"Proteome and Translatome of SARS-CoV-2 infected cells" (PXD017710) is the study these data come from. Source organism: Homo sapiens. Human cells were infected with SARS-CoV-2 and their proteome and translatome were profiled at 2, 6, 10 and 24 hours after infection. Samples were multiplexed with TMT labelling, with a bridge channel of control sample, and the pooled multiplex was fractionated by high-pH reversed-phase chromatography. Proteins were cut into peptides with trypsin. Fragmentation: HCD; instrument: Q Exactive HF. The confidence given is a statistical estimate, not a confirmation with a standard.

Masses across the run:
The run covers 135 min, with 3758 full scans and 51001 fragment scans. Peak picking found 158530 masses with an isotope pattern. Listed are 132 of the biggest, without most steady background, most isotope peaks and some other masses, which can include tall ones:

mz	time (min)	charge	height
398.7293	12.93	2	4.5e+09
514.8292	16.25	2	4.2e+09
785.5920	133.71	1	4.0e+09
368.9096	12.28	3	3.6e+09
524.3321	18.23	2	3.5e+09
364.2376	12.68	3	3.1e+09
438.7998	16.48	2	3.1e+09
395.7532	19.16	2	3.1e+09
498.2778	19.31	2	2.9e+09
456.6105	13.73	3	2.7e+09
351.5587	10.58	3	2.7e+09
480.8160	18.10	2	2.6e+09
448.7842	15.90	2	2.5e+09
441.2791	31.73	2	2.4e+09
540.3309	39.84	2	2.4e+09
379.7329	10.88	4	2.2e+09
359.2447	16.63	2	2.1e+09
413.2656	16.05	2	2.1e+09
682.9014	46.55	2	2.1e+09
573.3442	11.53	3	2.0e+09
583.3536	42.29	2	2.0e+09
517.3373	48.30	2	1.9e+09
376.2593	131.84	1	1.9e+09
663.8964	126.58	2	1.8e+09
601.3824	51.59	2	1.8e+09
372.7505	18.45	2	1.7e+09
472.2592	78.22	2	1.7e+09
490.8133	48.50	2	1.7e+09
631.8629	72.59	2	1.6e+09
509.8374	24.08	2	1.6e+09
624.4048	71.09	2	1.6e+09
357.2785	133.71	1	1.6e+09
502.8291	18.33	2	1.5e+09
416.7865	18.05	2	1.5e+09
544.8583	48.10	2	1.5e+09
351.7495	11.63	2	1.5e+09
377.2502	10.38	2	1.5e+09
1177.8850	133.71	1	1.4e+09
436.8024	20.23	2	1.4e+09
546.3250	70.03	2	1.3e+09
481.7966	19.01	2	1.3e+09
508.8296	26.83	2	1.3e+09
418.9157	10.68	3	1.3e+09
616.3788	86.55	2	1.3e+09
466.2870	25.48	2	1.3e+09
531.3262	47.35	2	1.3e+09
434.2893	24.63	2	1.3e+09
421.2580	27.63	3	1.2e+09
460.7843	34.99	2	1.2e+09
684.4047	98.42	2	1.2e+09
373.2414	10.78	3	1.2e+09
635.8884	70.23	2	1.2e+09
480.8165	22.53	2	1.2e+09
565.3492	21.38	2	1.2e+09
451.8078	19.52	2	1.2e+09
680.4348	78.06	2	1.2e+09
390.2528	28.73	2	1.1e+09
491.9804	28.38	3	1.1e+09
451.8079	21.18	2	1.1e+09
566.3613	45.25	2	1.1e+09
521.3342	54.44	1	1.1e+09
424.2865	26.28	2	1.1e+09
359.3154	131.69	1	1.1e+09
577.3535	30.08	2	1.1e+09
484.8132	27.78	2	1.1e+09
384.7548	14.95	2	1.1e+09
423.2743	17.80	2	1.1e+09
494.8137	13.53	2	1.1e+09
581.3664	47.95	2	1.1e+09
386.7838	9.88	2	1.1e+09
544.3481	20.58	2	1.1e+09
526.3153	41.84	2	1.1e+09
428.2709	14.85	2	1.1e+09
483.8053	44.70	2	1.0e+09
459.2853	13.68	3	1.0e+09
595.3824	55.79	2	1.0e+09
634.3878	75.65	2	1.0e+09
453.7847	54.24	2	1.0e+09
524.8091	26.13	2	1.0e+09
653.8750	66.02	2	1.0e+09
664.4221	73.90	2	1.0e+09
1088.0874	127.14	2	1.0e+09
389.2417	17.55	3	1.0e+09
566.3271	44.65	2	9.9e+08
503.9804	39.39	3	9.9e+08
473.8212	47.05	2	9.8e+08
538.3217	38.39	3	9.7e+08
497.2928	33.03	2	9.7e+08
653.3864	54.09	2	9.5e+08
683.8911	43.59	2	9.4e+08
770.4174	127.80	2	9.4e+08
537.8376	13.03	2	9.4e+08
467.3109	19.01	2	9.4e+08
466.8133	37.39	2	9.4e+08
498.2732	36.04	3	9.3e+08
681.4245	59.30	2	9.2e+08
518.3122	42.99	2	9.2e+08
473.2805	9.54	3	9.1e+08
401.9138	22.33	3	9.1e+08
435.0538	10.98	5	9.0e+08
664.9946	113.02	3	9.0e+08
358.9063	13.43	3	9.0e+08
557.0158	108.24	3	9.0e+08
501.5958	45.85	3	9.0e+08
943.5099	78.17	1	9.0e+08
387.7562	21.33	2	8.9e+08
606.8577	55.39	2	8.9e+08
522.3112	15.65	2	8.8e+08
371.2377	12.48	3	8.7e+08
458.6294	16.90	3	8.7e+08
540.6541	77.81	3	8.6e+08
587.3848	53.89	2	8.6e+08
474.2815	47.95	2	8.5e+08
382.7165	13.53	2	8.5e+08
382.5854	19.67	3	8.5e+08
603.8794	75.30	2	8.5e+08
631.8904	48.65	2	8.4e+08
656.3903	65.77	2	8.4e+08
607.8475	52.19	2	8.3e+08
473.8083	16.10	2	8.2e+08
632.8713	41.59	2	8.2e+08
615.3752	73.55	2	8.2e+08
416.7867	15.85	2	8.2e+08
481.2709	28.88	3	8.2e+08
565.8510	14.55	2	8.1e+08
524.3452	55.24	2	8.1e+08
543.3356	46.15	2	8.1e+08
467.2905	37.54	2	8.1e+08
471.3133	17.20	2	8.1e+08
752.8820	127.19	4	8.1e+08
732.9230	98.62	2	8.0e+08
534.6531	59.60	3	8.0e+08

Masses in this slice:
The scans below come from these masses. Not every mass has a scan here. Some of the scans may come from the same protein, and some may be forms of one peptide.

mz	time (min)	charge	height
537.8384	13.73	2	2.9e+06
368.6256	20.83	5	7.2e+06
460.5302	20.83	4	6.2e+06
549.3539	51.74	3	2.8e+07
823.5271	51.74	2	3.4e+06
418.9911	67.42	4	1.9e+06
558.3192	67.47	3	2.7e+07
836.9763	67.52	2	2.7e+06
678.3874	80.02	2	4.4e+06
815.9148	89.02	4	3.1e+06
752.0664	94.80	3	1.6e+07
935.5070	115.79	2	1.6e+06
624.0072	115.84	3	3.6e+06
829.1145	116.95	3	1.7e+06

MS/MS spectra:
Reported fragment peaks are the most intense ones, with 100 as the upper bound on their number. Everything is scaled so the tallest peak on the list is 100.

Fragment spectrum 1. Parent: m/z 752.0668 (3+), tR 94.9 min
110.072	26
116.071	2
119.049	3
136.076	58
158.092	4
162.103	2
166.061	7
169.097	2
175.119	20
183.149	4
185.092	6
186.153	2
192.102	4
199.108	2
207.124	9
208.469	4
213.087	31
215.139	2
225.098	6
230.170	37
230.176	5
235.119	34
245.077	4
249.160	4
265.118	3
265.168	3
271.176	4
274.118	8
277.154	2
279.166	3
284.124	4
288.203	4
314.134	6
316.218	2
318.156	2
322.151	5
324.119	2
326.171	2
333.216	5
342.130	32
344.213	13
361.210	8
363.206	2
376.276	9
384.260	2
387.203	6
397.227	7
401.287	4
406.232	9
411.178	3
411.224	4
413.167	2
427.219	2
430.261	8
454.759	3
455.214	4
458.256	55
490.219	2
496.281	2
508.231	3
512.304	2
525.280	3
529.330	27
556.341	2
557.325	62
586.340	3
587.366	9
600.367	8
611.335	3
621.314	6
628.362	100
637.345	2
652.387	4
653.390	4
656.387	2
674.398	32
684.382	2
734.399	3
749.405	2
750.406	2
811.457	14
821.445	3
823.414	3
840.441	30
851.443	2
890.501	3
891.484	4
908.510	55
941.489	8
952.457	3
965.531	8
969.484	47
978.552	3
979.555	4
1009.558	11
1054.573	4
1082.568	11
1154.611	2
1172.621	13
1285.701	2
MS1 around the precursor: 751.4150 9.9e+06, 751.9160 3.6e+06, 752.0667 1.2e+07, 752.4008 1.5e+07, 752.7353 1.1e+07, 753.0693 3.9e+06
Top candidate: [+229.1629]-NNVAPDELYTPHSWLLR
Conf.: 99%
Also possible: none
Protein: Lanosterol synthase (LSS, P48449)
Ions assigned: 628.362 [b4], 557.325 [b3], 136.076 [imm Y], 458.256 [b2], 908.510 [y7], 969.484 [b7], 230.170 [cleaved tag], 235.119 [int. PH], 342.130 [int. PDE], 674.398 [y5], 213.087 [int. PD], 840.441 [b6], 529.330 [a3], 110.072 [imm H], 175.119 [y1], 811.457 [y6], 1172.621 [y9], 344.213 [b1], 1009.558 [y8], 1082.568 [b8], 587.366 [y4], 406.232 [y6²⁺], 207.124 [int. PH-CO], 941.489 [a7], 600.367 [a4], 430.261 [a2], 274.118 [int. SW], 397.227 [y6-H2O²⁺], 185.092 [int. PD-CO], 225.098 [int. HS], 621.314 [int. PHSWL], 387.203 [int. SWL], 322.151 [int. PHS], 284.124 [int. APD], 271.176 [y2-NH3], 401.287 [y3], 158.092 [y1-NH3], 245.077 [int. DE], 288.203 [y2], 891.484 [y7-NH3], 249.160 [int. LY-CO], 1054.573 [a8], 455.214 [int. PDEL], 890.501 [y7-H2O], 611.335 [b4-NH3], 823.414 [b6-NH3], 265.118 [int. YT], 952.457 [b7-NH3], 734.399 [int. PHSWLL], 454.759 [y7²⁺], 508.231 [int. PHSW], 411.178 [int. HSW], 169.097 [int. AP], 324.119 [int. PDE-H2O], 1285.701 [y10], 496.281 [y8-H2O²⁺], 413.167 [int. APDE], 656.387 [y5-H2O], 316.218 [a1], 384.260 [y3-NH3], 277.154 [int. LY], 199.108 [int. TP], 1154.611 [y9-H2O]

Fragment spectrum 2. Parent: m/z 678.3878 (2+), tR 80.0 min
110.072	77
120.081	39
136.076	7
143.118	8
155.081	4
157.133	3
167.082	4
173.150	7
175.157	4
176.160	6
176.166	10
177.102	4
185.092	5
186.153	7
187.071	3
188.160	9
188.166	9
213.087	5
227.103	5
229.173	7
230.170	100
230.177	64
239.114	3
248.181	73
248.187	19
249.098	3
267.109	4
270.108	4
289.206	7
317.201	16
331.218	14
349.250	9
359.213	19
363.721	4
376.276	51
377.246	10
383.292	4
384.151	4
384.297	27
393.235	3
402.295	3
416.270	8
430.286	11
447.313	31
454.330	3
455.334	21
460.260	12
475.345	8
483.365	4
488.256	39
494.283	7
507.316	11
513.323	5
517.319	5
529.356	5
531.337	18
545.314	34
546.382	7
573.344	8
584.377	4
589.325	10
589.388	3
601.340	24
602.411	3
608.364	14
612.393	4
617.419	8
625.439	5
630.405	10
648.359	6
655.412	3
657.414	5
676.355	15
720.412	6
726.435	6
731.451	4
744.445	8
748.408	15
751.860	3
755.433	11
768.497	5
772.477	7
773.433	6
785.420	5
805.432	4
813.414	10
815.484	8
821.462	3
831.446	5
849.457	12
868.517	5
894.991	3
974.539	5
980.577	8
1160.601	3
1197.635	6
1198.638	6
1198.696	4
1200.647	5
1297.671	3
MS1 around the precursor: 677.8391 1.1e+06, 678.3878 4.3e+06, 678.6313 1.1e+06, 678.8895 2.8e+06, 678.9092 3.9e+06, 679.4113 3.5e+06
Top candidate: [+229.1629]-EELFTMK[+229.1629]
Conf.: 99%
Also possible: none
Protein: PDZ domain-containing protein GIPC2 (GIPC2, Q8TF65)
Ions assigned: 230.170 [cleaved tag], 376.276 [y1], 120.081 [imm F], 488.256 [b2], 601.340 [b3], 359.213 [b1], 748.408 [b4], 331.218 [a1], 608.364 [y3], 460.260 [a2], 849.457 [b5], 755.433 [y4], 507.316 [y2], 573.344 [a3], 720.412 [a4], 831.446 [b5-H2O], 868.517 [y5], 821.462 [a5]

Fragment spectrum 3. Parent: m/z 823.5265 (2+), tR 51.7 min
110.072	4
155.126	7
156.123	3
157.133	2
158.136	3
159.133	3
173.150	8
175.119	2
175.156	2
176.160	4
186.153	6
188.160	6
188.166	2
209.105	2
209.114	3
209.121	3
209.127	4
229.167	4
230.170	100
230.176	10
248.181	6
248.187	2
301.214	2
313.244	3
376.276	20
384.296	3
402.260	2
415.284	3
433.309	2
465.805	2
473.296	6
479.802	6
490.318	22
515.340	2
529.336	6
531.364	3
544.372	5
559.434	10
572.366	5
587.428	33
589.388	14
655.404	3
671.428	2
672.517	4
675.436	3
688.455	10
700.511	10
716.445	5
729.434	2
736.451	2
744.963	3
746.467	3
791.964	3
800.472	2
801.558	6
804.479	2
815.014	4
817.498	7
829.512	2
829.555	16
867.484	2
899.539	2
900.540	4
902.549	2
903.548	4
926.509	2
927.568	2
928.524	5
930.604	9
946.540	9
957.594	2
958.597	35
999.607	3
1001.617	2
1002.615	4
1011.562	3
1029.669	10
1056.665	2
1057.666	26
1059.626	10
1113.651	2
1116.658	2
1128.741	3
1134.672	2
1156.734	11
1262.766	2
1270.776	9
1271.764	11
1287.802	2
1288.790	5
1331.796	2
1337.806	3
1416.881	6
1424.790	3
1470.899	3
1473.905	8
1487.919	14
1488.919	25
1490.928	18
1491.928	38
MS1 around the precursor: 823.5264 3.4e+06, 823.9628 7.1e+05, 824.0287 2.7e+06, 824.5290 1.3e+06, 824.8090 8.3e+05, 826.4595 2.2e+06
Top candidate: [+229.1629]-K[+229.1629]LEEVVNK[+229.1629]
Conf.: 99%
Also possible: none
Protein: Zinc finger CCCH domain-containing protein 15 (ZC3H15, Q8WU90)
Ions assigned: 230.170 [cleaved tag], 958.597 [b4], 587.428 [b1], 1057.666 [b5], 490.318 [y2], 376.276 [y1], 829.555 [b3], 589.388 [y3], 1156.734 [b6], 700.511 [b2], 1059.626 [y7], 559.434 [a1], 688.455 [y4], 1029.669 [a5], 1270.776 [b7], 930.604 [a4], 946.540 [y6], 817.498 [y5], 479.802 [b4²⁺], 473.296 [y2-NH3], 801.558 [a3], 529.336 [b5²⁺], 928.524 [y6-H2O], 572.366 [y3-NH3], 672.517 [a2], 815.014 [p-NH3²⁺], 1128.741 [a6], 800.472 [y5-NH3], 671.428 [y4-NH3]

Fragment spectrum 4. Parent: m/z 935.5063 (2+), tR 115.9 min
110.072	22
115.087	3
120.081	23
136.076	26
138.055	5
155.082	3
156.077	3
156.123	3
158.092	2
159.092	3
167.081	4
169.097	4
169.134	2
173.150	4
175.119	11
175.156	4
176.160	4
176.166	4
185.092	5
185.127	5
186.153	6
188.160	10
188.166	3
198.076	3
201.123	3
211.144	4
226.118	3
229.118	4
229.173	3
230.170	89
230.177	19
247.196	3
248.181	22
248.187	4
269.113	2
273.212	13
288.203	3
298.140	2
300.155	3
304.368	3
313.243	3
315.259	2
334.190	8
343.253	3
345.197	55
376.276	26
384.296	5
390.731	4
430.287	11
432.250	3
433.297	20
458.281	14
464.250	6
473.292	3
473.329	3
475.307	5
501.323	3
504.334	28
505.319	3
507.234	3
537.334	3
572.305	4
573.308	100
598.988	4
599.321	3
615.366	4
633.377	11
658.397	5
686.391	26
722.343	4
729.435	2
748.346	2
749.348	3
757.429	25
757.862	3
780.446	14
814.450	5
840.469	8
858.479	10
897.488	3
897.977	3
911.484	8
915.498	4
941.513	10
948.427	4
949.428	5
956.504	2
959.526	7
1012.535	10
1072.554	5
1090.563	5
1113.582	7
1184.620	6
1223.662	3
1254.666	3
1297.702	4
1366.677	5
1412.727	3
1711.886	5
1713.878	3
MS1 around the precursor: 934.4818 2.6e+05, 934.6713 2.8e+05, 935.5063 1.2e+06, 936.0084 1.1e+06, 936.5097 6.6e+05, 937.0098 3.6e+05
Top candidate: [+229.1629]-DIDLATTMFEAGK[+229.1629]
Conf.: 99%
Also possible: none
Protein: PDZ domain-containing protein GIPC2 (GIPC2, Q8TF65)
Ions assigned: 573.308 [b3], 230.170 [cleaved tag], 345.197 [b1], 504.334 [y3], 376.276 [y1], 686.391 [b4], 757.429 [b5], 120.081 [imm F], 433.297 [y2], 780.446 [y5], 458.281 [b2], 430.287 [a2], 633.377 [y4], 858.479 [b6], 941.513 [b7-H2O], 1012.535 [y7], 911.484 [y6], 840.469 [b6-H2O], 959.526 [b7], 1113.582 [y8], 1184.620 [y9], 658.397 [a4], 185.127 [int. LA], 1366.677 [b10], 1072.554 [b8-H2O], 1090.563 [b8], 1297.702 [y10], 229.118 [int. ID], 615.366 [y4-H2O], 1412.727 [y11], 201.123 [int. ID-CO], 300.155 [int. DLA], 729.435 [a5]

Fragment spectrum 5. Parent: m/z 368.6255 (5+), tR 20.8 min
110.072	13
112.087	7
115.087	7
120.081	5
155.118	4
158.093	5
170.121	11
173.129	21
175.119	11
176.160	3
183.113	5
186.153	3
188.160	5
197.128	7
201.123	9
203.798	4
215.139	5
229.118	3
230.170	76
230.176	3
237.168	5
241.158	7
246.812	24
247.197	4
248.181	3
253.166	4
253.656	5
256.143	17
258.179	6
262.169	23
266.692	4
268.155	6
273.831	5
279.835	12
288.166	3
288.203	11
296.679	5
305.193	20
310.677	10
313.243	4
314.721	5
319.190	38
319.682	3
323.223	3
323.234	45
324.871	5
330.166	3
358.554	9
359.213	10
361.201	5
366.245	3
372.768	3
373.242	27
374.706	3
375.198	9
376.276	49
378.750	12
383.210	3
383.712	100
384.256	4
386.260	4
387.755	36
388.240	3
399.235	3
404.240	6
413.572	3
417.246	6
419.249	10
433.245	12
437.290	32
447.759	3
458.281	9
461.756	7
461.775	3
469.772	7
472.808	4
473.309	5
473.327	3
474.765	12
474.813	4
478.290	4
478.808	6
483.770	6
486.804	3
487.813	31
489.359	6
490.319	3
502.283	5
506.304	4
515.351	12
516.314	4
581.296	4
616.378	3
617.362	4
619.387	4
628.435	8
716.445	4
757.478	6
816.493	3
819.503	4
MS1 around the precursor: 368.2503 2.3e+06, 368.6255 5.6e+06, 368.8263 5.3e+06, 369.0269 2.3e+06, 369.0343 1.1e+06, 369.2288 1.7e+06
Top candidate: [+229.1629]-HRNEVTVELRK[+229.1629]
Conf.: 99%
Also possible: none
Protein: Importin subunit alpha-4 (KPNA3, O00505)
Ions assigned: 383.712 [b4²⁺], 230.170 [cleaved tag], 376.276 [y1], 323.234 [y3²⁺], 319.190 [b3²⁺], 387.755 [y4²⁺], 437.290 [y5²⁺], 487.813 [y6²⁺], 262.169 [b2²⁺], 173.129 [int. VT-CO], 256.143 [b4³⁺], 110.072 [imm H], 433.245 [b5²⁺], 474.765 [b6-H2O²⁺], 515.351 [y2-NH3], 378.750 [y4-H2O²⁺], 310.677 [b3-NH3²⁺], 201.123 [int. VT], 375.198 [b4-NH3²⁺], 628.435 [y3-NH3], 112.087 [imm R-NH3], 258.179 [y2-NH3²⁺], 757.478 [y4-NH3], 478.808 [y6-H2O²⁺], 483.770 [b6²⁺], 253.656 [b2-NH3²⁺], 314.721 [y3-NH3²⁺], 183.113 [int. VT-H2O], 253.166 [b2-H2O²⁺], 506.304 [b2-NH3], 266.692 [y2²⁺], 399.235 [int. ELR], 330.166 [int. EVT], 374.706 [b4-H2O²⁺], 229.118 [int. EV]

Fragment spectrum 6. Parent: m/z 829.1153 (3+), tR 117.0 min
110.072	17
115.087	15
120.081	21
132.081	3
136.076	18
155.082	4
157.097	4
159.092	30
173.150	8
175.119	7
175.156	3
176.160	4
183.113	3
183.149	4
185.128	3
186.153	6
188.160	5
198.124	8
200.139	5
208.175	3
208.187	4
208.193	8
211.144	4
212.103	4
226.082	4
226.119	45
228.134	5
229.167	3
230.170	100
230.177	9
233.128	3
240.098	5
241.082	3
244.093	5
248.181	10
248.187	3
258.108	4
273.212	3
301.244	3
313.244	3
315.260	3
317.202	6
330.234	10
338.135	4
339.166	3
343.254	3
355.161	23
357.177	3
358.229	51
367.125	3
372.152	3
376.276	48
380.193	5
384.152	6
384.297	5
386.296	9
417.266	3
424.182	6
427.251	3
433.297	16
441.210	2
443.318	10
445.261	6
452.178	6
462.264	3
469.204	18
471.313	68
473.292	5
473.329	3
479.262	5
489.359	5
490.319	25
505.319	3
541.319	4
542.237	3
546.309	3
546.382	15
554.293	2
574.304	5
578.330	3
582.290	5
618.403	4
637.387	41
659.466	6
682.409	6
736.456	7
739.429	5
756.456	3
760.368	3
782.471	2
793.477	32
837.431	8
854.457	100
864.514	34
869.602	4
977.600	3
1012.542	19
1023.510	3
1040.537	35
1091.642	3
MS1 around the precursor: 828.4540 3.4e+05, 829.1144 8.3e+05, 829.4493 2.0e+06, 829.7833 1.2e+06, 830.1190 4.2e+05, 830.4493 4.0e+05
Top candidate: [+229.1629]-QLPNGDWPQENIAGVFNK[+229.1629]
Conf.: 99%
Also possible: none
Protein: Lanosterol synthase (LSS, P48449)
Ions assigned: 854.457 [b6], 230.170 [cleaved tag], 471.313 [b2], 358.229 [b1], 376.276 [y1], 226.119 [int. PQ], 637.387 [y3], 1040.537 [b7], 864.514 [y6], 793.477 [y5], 159.092 [imm W], 490.319 [y2], 355.161 [int. PQE], 120.081 [imm F], 1012.542 [a7], 469.204 [int. PQEN], 330.234 [a1], 443.318 [a2], 198.124 [int. PQ-CO], 837.431 [b6-NH3], 736.456 [y4], 682.409 [b4], 384.152 [int. PNGD], 228.134 [int. NI], 200.139 [int. NI-CO], 473.292 [y2-NH3], 240.098 [int. QE-H2O], 244.093 [int. EN], 739.429 [b5], 582.290 [int. PQENI], 211.144 [int. LP], 258.108 [int. QE], 183.149 [int. LP-CO], 157.097 [int. GV], 212.103 [int. PN], 226.082 [int. EN-H2O], 357.177 [int. ENI], 339.166 [int. ENI-H2O], 372.152 [int. QEN], 1023.510 [b7-NH3], 185.128 [int. IA], 977.600 [y7], 1091.642 [y8]

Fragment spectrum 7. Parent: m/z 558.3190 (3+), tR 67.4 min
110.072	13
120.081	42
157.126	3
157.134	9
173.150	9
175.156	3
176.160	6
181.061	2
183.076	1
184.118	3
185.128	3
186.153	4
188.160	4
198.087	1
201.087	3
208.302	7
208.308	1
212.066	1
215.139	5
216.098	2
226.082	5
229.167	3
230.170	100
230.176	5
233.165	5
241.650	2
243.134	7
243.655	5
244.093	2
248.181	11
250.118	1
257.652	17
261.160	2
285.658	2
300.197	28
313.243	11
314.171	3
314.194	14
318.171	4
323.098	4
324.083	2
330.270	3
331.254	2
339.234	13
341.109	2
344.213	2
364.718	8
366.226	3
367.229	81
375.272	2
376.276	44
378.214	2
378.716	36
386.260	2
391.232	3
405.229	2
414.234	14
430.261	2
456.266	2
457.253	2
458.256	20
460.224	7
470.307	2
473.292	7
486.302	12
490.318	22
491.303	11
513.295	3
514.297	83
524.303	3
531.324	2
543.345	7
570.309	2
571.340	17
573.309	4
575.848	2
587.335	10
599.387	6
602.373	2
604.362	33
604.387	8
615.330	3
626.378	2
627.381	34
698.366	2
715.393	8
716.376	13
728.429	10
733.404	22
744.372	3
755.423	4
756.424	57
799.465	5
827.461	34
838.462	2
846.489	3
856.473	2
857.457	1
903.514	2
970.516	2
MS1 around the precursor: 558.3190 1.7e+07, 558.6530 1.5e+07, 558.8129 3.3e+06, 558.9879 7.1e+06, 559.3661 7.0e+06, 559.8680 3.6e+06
Top candidate: [+229.1629]-HFLEAIENNK[+229.1629]
Conf.: 99%
Also possible: none
Protein: Zinc finger CCCH domain-containing protein 15 (ZC3H15, Q8WU90)
Ions assigned: 230.170 [cleaved tag], 514.297 [b2], 367.229 [b1], 756.424 [b4], 376.276 [y1], 120.081 [imm F], 378.716 [b4²⁺], 827.461 [b5], 627.381 [b3], 604.362 [y3], 733.404 [y4], 490.318 [y2], 257.652 [b2²⁺], 414.234 [b5²⁺], 314.194 [b3²⁺], 339.234 [a1], 716.376 [y4-NH3], 110.072 [imm H], 486.302 [a2], 728.429 [a4], 587.335 [y3-NH3], 157.134 [int. AI-CO], 715.393 [y4-H2O], 243.134 [int. LE], 473.292 [y2-NH3], 599.387 [a3], 215.139 [int. LE-CO], 226.082 [int. EN-H2O], 799.465 [a5], 233.165 [int. FL-CO], 185.128 [int. AI], 184.118 [b1²⁺], 314.171 [int. LEA], 846.489 [y5], 201.087 [int. EA], 261.160 [int. FL], 405.229 [b5-H2O²⁺], 216.098 [int. EN-CO], 244.093 [int. EN], 183.076 [int. EA-H2O]

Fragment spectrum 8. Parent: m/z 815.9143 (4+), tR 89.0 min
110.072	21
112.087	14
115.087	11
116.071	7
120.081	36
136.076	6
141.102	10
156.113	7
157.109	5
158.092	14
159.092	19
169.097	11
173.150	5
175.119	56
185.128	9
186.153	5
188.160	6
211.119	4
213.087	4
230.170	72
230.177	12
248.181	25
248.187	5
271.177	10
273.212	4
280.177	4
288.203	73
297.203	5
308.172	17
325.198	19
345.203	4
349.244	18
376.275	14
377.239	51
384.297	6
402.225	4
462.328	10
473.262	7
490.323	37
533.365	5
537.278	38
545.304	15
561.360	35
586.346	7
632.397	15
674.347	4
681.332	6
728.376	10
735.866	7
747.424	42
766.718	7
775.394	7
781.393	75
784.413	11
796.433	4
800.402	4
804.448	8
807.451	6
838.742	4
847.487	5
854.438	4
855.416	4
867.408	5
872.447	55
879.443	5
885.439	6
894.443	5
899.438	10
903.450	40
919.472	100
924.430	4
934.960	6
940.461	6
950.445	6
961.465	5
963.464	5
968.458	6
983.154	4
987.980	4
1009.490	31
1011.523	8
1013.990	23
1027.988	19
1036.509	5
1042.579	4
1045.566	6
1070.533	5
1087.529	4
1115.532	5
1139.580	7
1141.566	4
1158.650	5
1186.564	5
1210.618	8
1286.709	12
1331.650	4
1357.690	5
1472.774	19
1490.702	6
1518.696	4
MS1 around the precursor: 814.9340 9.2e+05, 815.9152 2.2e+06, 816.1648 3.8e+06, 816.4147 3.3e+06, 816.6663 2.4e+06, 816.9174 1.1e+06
Top candidate: [+229.1629]-FLAADGDPARPDGSWTFAQRPTEQELR
Conf.: 99%
Also possible: none
Protein: Activator of basal transcription 1 (ABT1, Q9ULW3)
Ions assigned: 919.472 [b7], 781.393 [y20³⁺], 288.203 [y2], 230.170 [cleaved tag], 175.119 [y1], 872.447 [y7], 377.239 [b1], 747.424 [b5], 903.450 [y15²⁺], 537.278 [int. PARPD], 490.323 [b2], 120.081 [imm F], 561.360 [b3], 1009.490 [y17²⁺], 325.198 [int. PAR], 159.092 [imm W], 349.244 [a1], 632.397 [b4], 545.304 [y4], 158.092 [y1-NH3], 112.087 [imm R-NH3], 169.097 [int. PA], 728.376 [b12²⁺], 271.177 [y2-NH3], 141.102 [int. PA-CO], 462.328 [a2], 185.128 [int. LA], 804.448 [b6], 1210.618 [y10-NH3], 1011.523 [y8-NH3], 1139.580 [y9-NH3], 775.394 [y6], 934.960 [b16-H2O²⁺], 1357.690 [y11-NH3], 894.443 [y15-H2O²⁺], 157.109 [y1-H2O], 533.365 [a3], 838.742 [y22³⁺], 855.416 [y7-NH3], 800.402 [b14²⁺], 854.438 [y7-H2O], 674.347 [y5], 213.087 [int. DP]

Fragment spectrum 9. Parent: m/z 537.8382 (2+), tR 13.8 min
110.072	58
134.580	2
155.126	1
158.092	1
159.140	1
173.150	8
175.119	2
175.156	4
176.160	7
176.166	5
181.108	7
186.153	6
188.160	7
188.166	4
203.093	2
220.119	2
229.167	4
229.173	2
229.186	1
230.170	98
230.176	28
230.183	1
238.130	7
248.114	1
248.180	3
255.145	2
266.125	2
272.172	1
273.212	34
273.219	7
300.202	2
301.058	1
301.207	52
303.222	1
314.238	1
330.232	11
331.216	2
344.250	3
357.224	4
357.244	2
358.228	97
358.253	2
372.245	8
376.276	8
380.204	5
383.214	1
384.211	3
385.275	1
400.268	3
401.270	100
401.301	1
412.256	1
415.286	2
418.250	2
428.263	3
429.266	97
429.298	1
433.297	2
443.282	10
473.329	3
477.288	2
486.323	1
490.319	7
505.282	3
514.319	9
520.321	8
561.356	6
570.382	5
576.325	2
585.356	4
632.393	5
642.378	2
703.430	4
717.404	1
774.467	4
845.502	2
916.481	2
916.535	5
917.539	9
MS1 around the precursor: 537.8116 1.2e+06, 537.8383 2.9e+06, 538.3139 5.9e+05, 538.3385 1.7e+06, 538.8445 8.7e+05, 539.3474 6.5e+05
Top candidate: [+229.1629]-AAAAAGGK[+229.1629]
Conf.: 99%
Also possible: none
Protein: Activator of basal transcription 1 (ABT1, Q9ULW3)
Ions assigned: 230.170 [cleaved tag], 301.207 [b1], 273.212 [a1], 443.282 [b3], 514.319 [b4], 372.245 [b2], 376.276 [y1], 490.319 [y3], 561.356 [y4], 632.393 [y5], 774.467 [y7], 585.356 [b5], 703.430 [y6], 344.250 [a2], 433.297 [y2], 642.378 [b6], 415.286 [a3], 486.323 [a4]

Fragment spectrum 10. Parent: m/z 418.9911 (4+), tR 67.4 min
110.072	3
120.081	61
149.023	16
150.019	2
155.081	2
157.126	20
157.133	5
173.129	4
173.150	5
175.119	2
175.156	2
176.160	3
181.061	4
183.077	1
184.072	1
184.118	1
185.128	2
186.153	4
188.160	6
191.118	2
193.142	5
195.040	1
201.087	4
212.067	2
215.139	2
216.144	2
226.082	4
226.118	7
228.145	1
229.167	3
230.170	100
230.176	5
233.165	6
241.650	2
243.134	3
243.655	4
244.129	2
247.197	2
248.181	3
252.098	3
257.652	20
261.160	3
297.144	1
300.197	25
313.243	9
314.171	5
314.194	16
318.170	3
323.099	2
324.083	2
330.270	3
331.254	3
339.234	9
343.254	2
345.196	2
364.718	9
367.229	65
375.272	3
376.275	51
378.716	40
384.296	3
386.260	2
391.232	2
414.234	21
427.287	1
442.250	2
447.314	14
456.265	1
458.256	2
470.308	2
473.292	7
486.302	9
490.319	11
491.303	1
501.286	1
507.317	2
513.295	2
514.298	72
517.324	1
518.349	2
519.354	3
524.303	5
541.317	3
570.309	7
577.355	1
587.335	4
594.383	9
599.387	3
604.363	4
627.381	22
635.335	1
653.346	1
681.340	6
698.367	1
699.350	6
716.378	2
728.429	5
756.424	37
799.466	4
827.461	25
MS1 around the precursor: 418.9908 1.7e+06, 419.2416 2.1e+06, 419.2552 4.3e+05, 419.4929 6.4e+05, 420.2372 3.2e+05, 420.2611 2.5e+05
The same neutral mass as scan 7, at another charge and at about the same time. The peaks in common include that scan's b3²⁺, b4, b4²⁺, b5, b5²⁺, y1, y2 and y3.
Top candidate: [+229.1629]-HFLEAIENNK[+229.1629]
Conf.: 99%
Also possible: none
Protein: Zinc finger CCCH domain-containing protein 15 (ZC3H15, Q8WU90)
Ions assigned: 230.170 [cleaved tag], 514.298 [b2], 367.229 [b1], 120.081 [imm F], 376.275 [y1], 378.716 [b4²⁺], 756.424 [b4], 827.461 [b5], 627.381 [b3], 414.234 [b5²⁺], 257.652 [b2²⁺], 314.194 [b3²⁺], 490.319 [y2], 486.302 [a2], 339.234 [a1], 473.292 [y2-NH3], 233.165 [int. FL-CO], 728.429 [a4], 157.133 [int. AI-CO], 314.171 [int. LEA], 587.335 [y3-NH3], 604.363 [y3], 799.466 [a5], 201.087 [int. EA], 110.072 [imm H], 243.134 [int. LE], 599.387 [a3], 261.160 [int. FL], 185.128 [int. AI], 716.378 [y4-NH3], 215.139 [int. LE-CO], 184.118 [b1²⁺], 183.077 [int. EA-H2O]

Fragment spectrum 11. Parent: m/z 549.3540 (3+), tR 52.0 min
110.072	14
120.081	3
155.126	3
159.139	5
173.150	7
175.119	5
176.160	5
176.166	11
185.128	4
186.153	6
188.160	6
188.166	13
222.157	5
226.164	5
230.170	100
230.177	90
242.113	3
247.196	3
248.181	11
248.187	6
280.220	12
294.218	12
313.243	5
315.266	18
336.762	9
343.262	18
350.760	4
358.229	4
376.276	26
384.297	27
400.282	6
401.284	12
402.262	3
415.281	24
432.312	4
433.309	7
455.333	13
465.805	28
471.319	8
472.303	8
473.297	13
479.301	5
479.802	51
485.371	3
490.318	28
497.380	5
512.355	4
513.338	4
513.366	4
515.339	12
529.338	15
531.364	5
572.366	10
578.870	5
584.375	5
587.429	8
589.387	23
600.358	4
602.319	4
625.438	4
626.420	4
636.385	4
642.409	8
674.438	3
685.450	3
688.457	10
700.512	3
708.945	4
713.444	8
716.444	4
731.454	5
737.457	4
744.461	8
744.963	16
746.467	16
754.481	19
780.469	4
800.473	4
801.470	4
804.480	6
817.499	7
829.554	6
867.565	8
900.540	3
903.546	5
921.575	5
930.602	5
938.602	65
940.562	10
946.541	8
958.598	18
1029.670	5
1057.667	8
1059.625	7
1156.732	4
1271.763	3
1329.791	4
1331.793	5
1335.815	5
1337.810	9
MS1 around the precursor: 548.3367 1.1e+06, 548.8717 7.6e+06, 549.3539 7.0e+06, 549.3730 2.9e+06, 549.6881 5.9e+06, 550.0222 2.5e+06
Same neutral mass as scan 3, at another charge and at about the same time. The peaks in common include scan 3's b6, y1, y2, y3, y4, y5, y6 and y7.
Top candidate: [+229.1629]-K[+229.1629]LEEVVNK[+229.1629]
Conf.: 99%
Also possible: none
Protein: Zinc finger CCCH domain-containing protein 15 (ZC3H15, Q8WU90)
Ions assigned: 230.170 [cleaved tag], 479.802 [b4²⁺], 490.318 [y2], 376.276 [y1], 415.281 [b3²⁺], 589.387 [y3], 958.598 [b4], 529.338 [b5²⁺], 473.297 [y2-NH3], 294.218 [b1²⁺], 688.457 [y4], 572.366 [y3-NH3], 946.541 [y6], 1057.667 [b5], 587.429 [b1], 817.499 [y5], 1059.625 [y7], 829.554 [b3], 578.870 [b6²⁺], 1029.670 [a5], 930.602 [a4], 350.760 [b2²⁺], 1156.732 [b6], 800.473 [y5-NH3], 700.512 [b2]

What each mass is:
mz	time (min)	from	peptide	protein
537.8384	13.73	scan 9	[+229.1629]-AAAAAGGK[+229.1629]	ABT1
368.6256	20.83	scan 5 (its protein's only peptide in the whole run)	[+229.1629]-HRNEVTVELRK[+229.1629]	KPNA3 (rests on one peptide)
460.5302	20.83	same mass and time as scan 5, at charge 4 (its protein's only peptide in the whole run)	[+229.1629]-HRNEVTVELRK[+229.1629]	KPNA3 (rests on one peptide)
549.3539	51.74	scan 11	[+229.1629]-K[+229.1629]LEEVVNK[+229.1629]	ZC3H15
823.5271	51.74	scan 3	[+229.1629]-K[+229.1629]LEEVVNK[+229.1629]	ZC3H15
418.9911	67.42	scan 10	[+229.1629]-HFLEAIENNK[+229.1629]	ZC3H15
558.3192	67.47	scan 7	[+229.1629]-HFLEAIENNK[+229.1629]	ZC3H15
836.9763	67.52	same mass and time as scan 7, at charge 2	[+229.1629]-HFLEAIENNK[+229.1629]	ZC3H15
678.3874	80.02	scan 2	[+229.1629]-EELFTMK[+229.1629]	GIPC2
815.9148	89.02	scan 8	[+229.1629]-FLAADGDPARPDGSWTFAQRPTEQELR	ABT1
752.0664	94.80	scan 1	[+229.1629]-NNVAPDELYTPHSWLLR	LSS
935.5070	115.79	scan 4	[+229.1629]-DIDLATTMFEAGK[+229.1629]	GIPC2
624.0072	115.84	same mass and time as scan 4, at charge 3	[+229.1629]-DIDLATTMFEAGK[+229.1629]	GIPC2
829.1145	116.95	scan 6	[+229.1629]-QLPNGDWPQENIAGVFNK[+229.1629]	LSS

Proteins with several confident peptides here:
- Scans 1 and 6: 2 peptides of Lanosterol synthase (LSS, P48449). These scans cover residues 278-294 and 681-698 of its 732 residues.
- Scans 2 and 4: 2 peptides of PDZ domain-containing protein GIPC2 (GIPC2, Q8TF65). These scans cover residues 188-194 and 262-274 of its 315 residues.
- Scans 3, 7, 10 and 11: 2 peptides of Zinc finger CCCH domain-containing protein 15 (ZC3H15, Q8WU90). These scans cover residues 157-164 and 182-191 of its 426 residues.
- Scans 8 and 9: 2 peptides of Activator of basal transcription 1 (ABT1, Q9ULW3). These scans cover residues 90-97 and 195-221 of its 272 residues.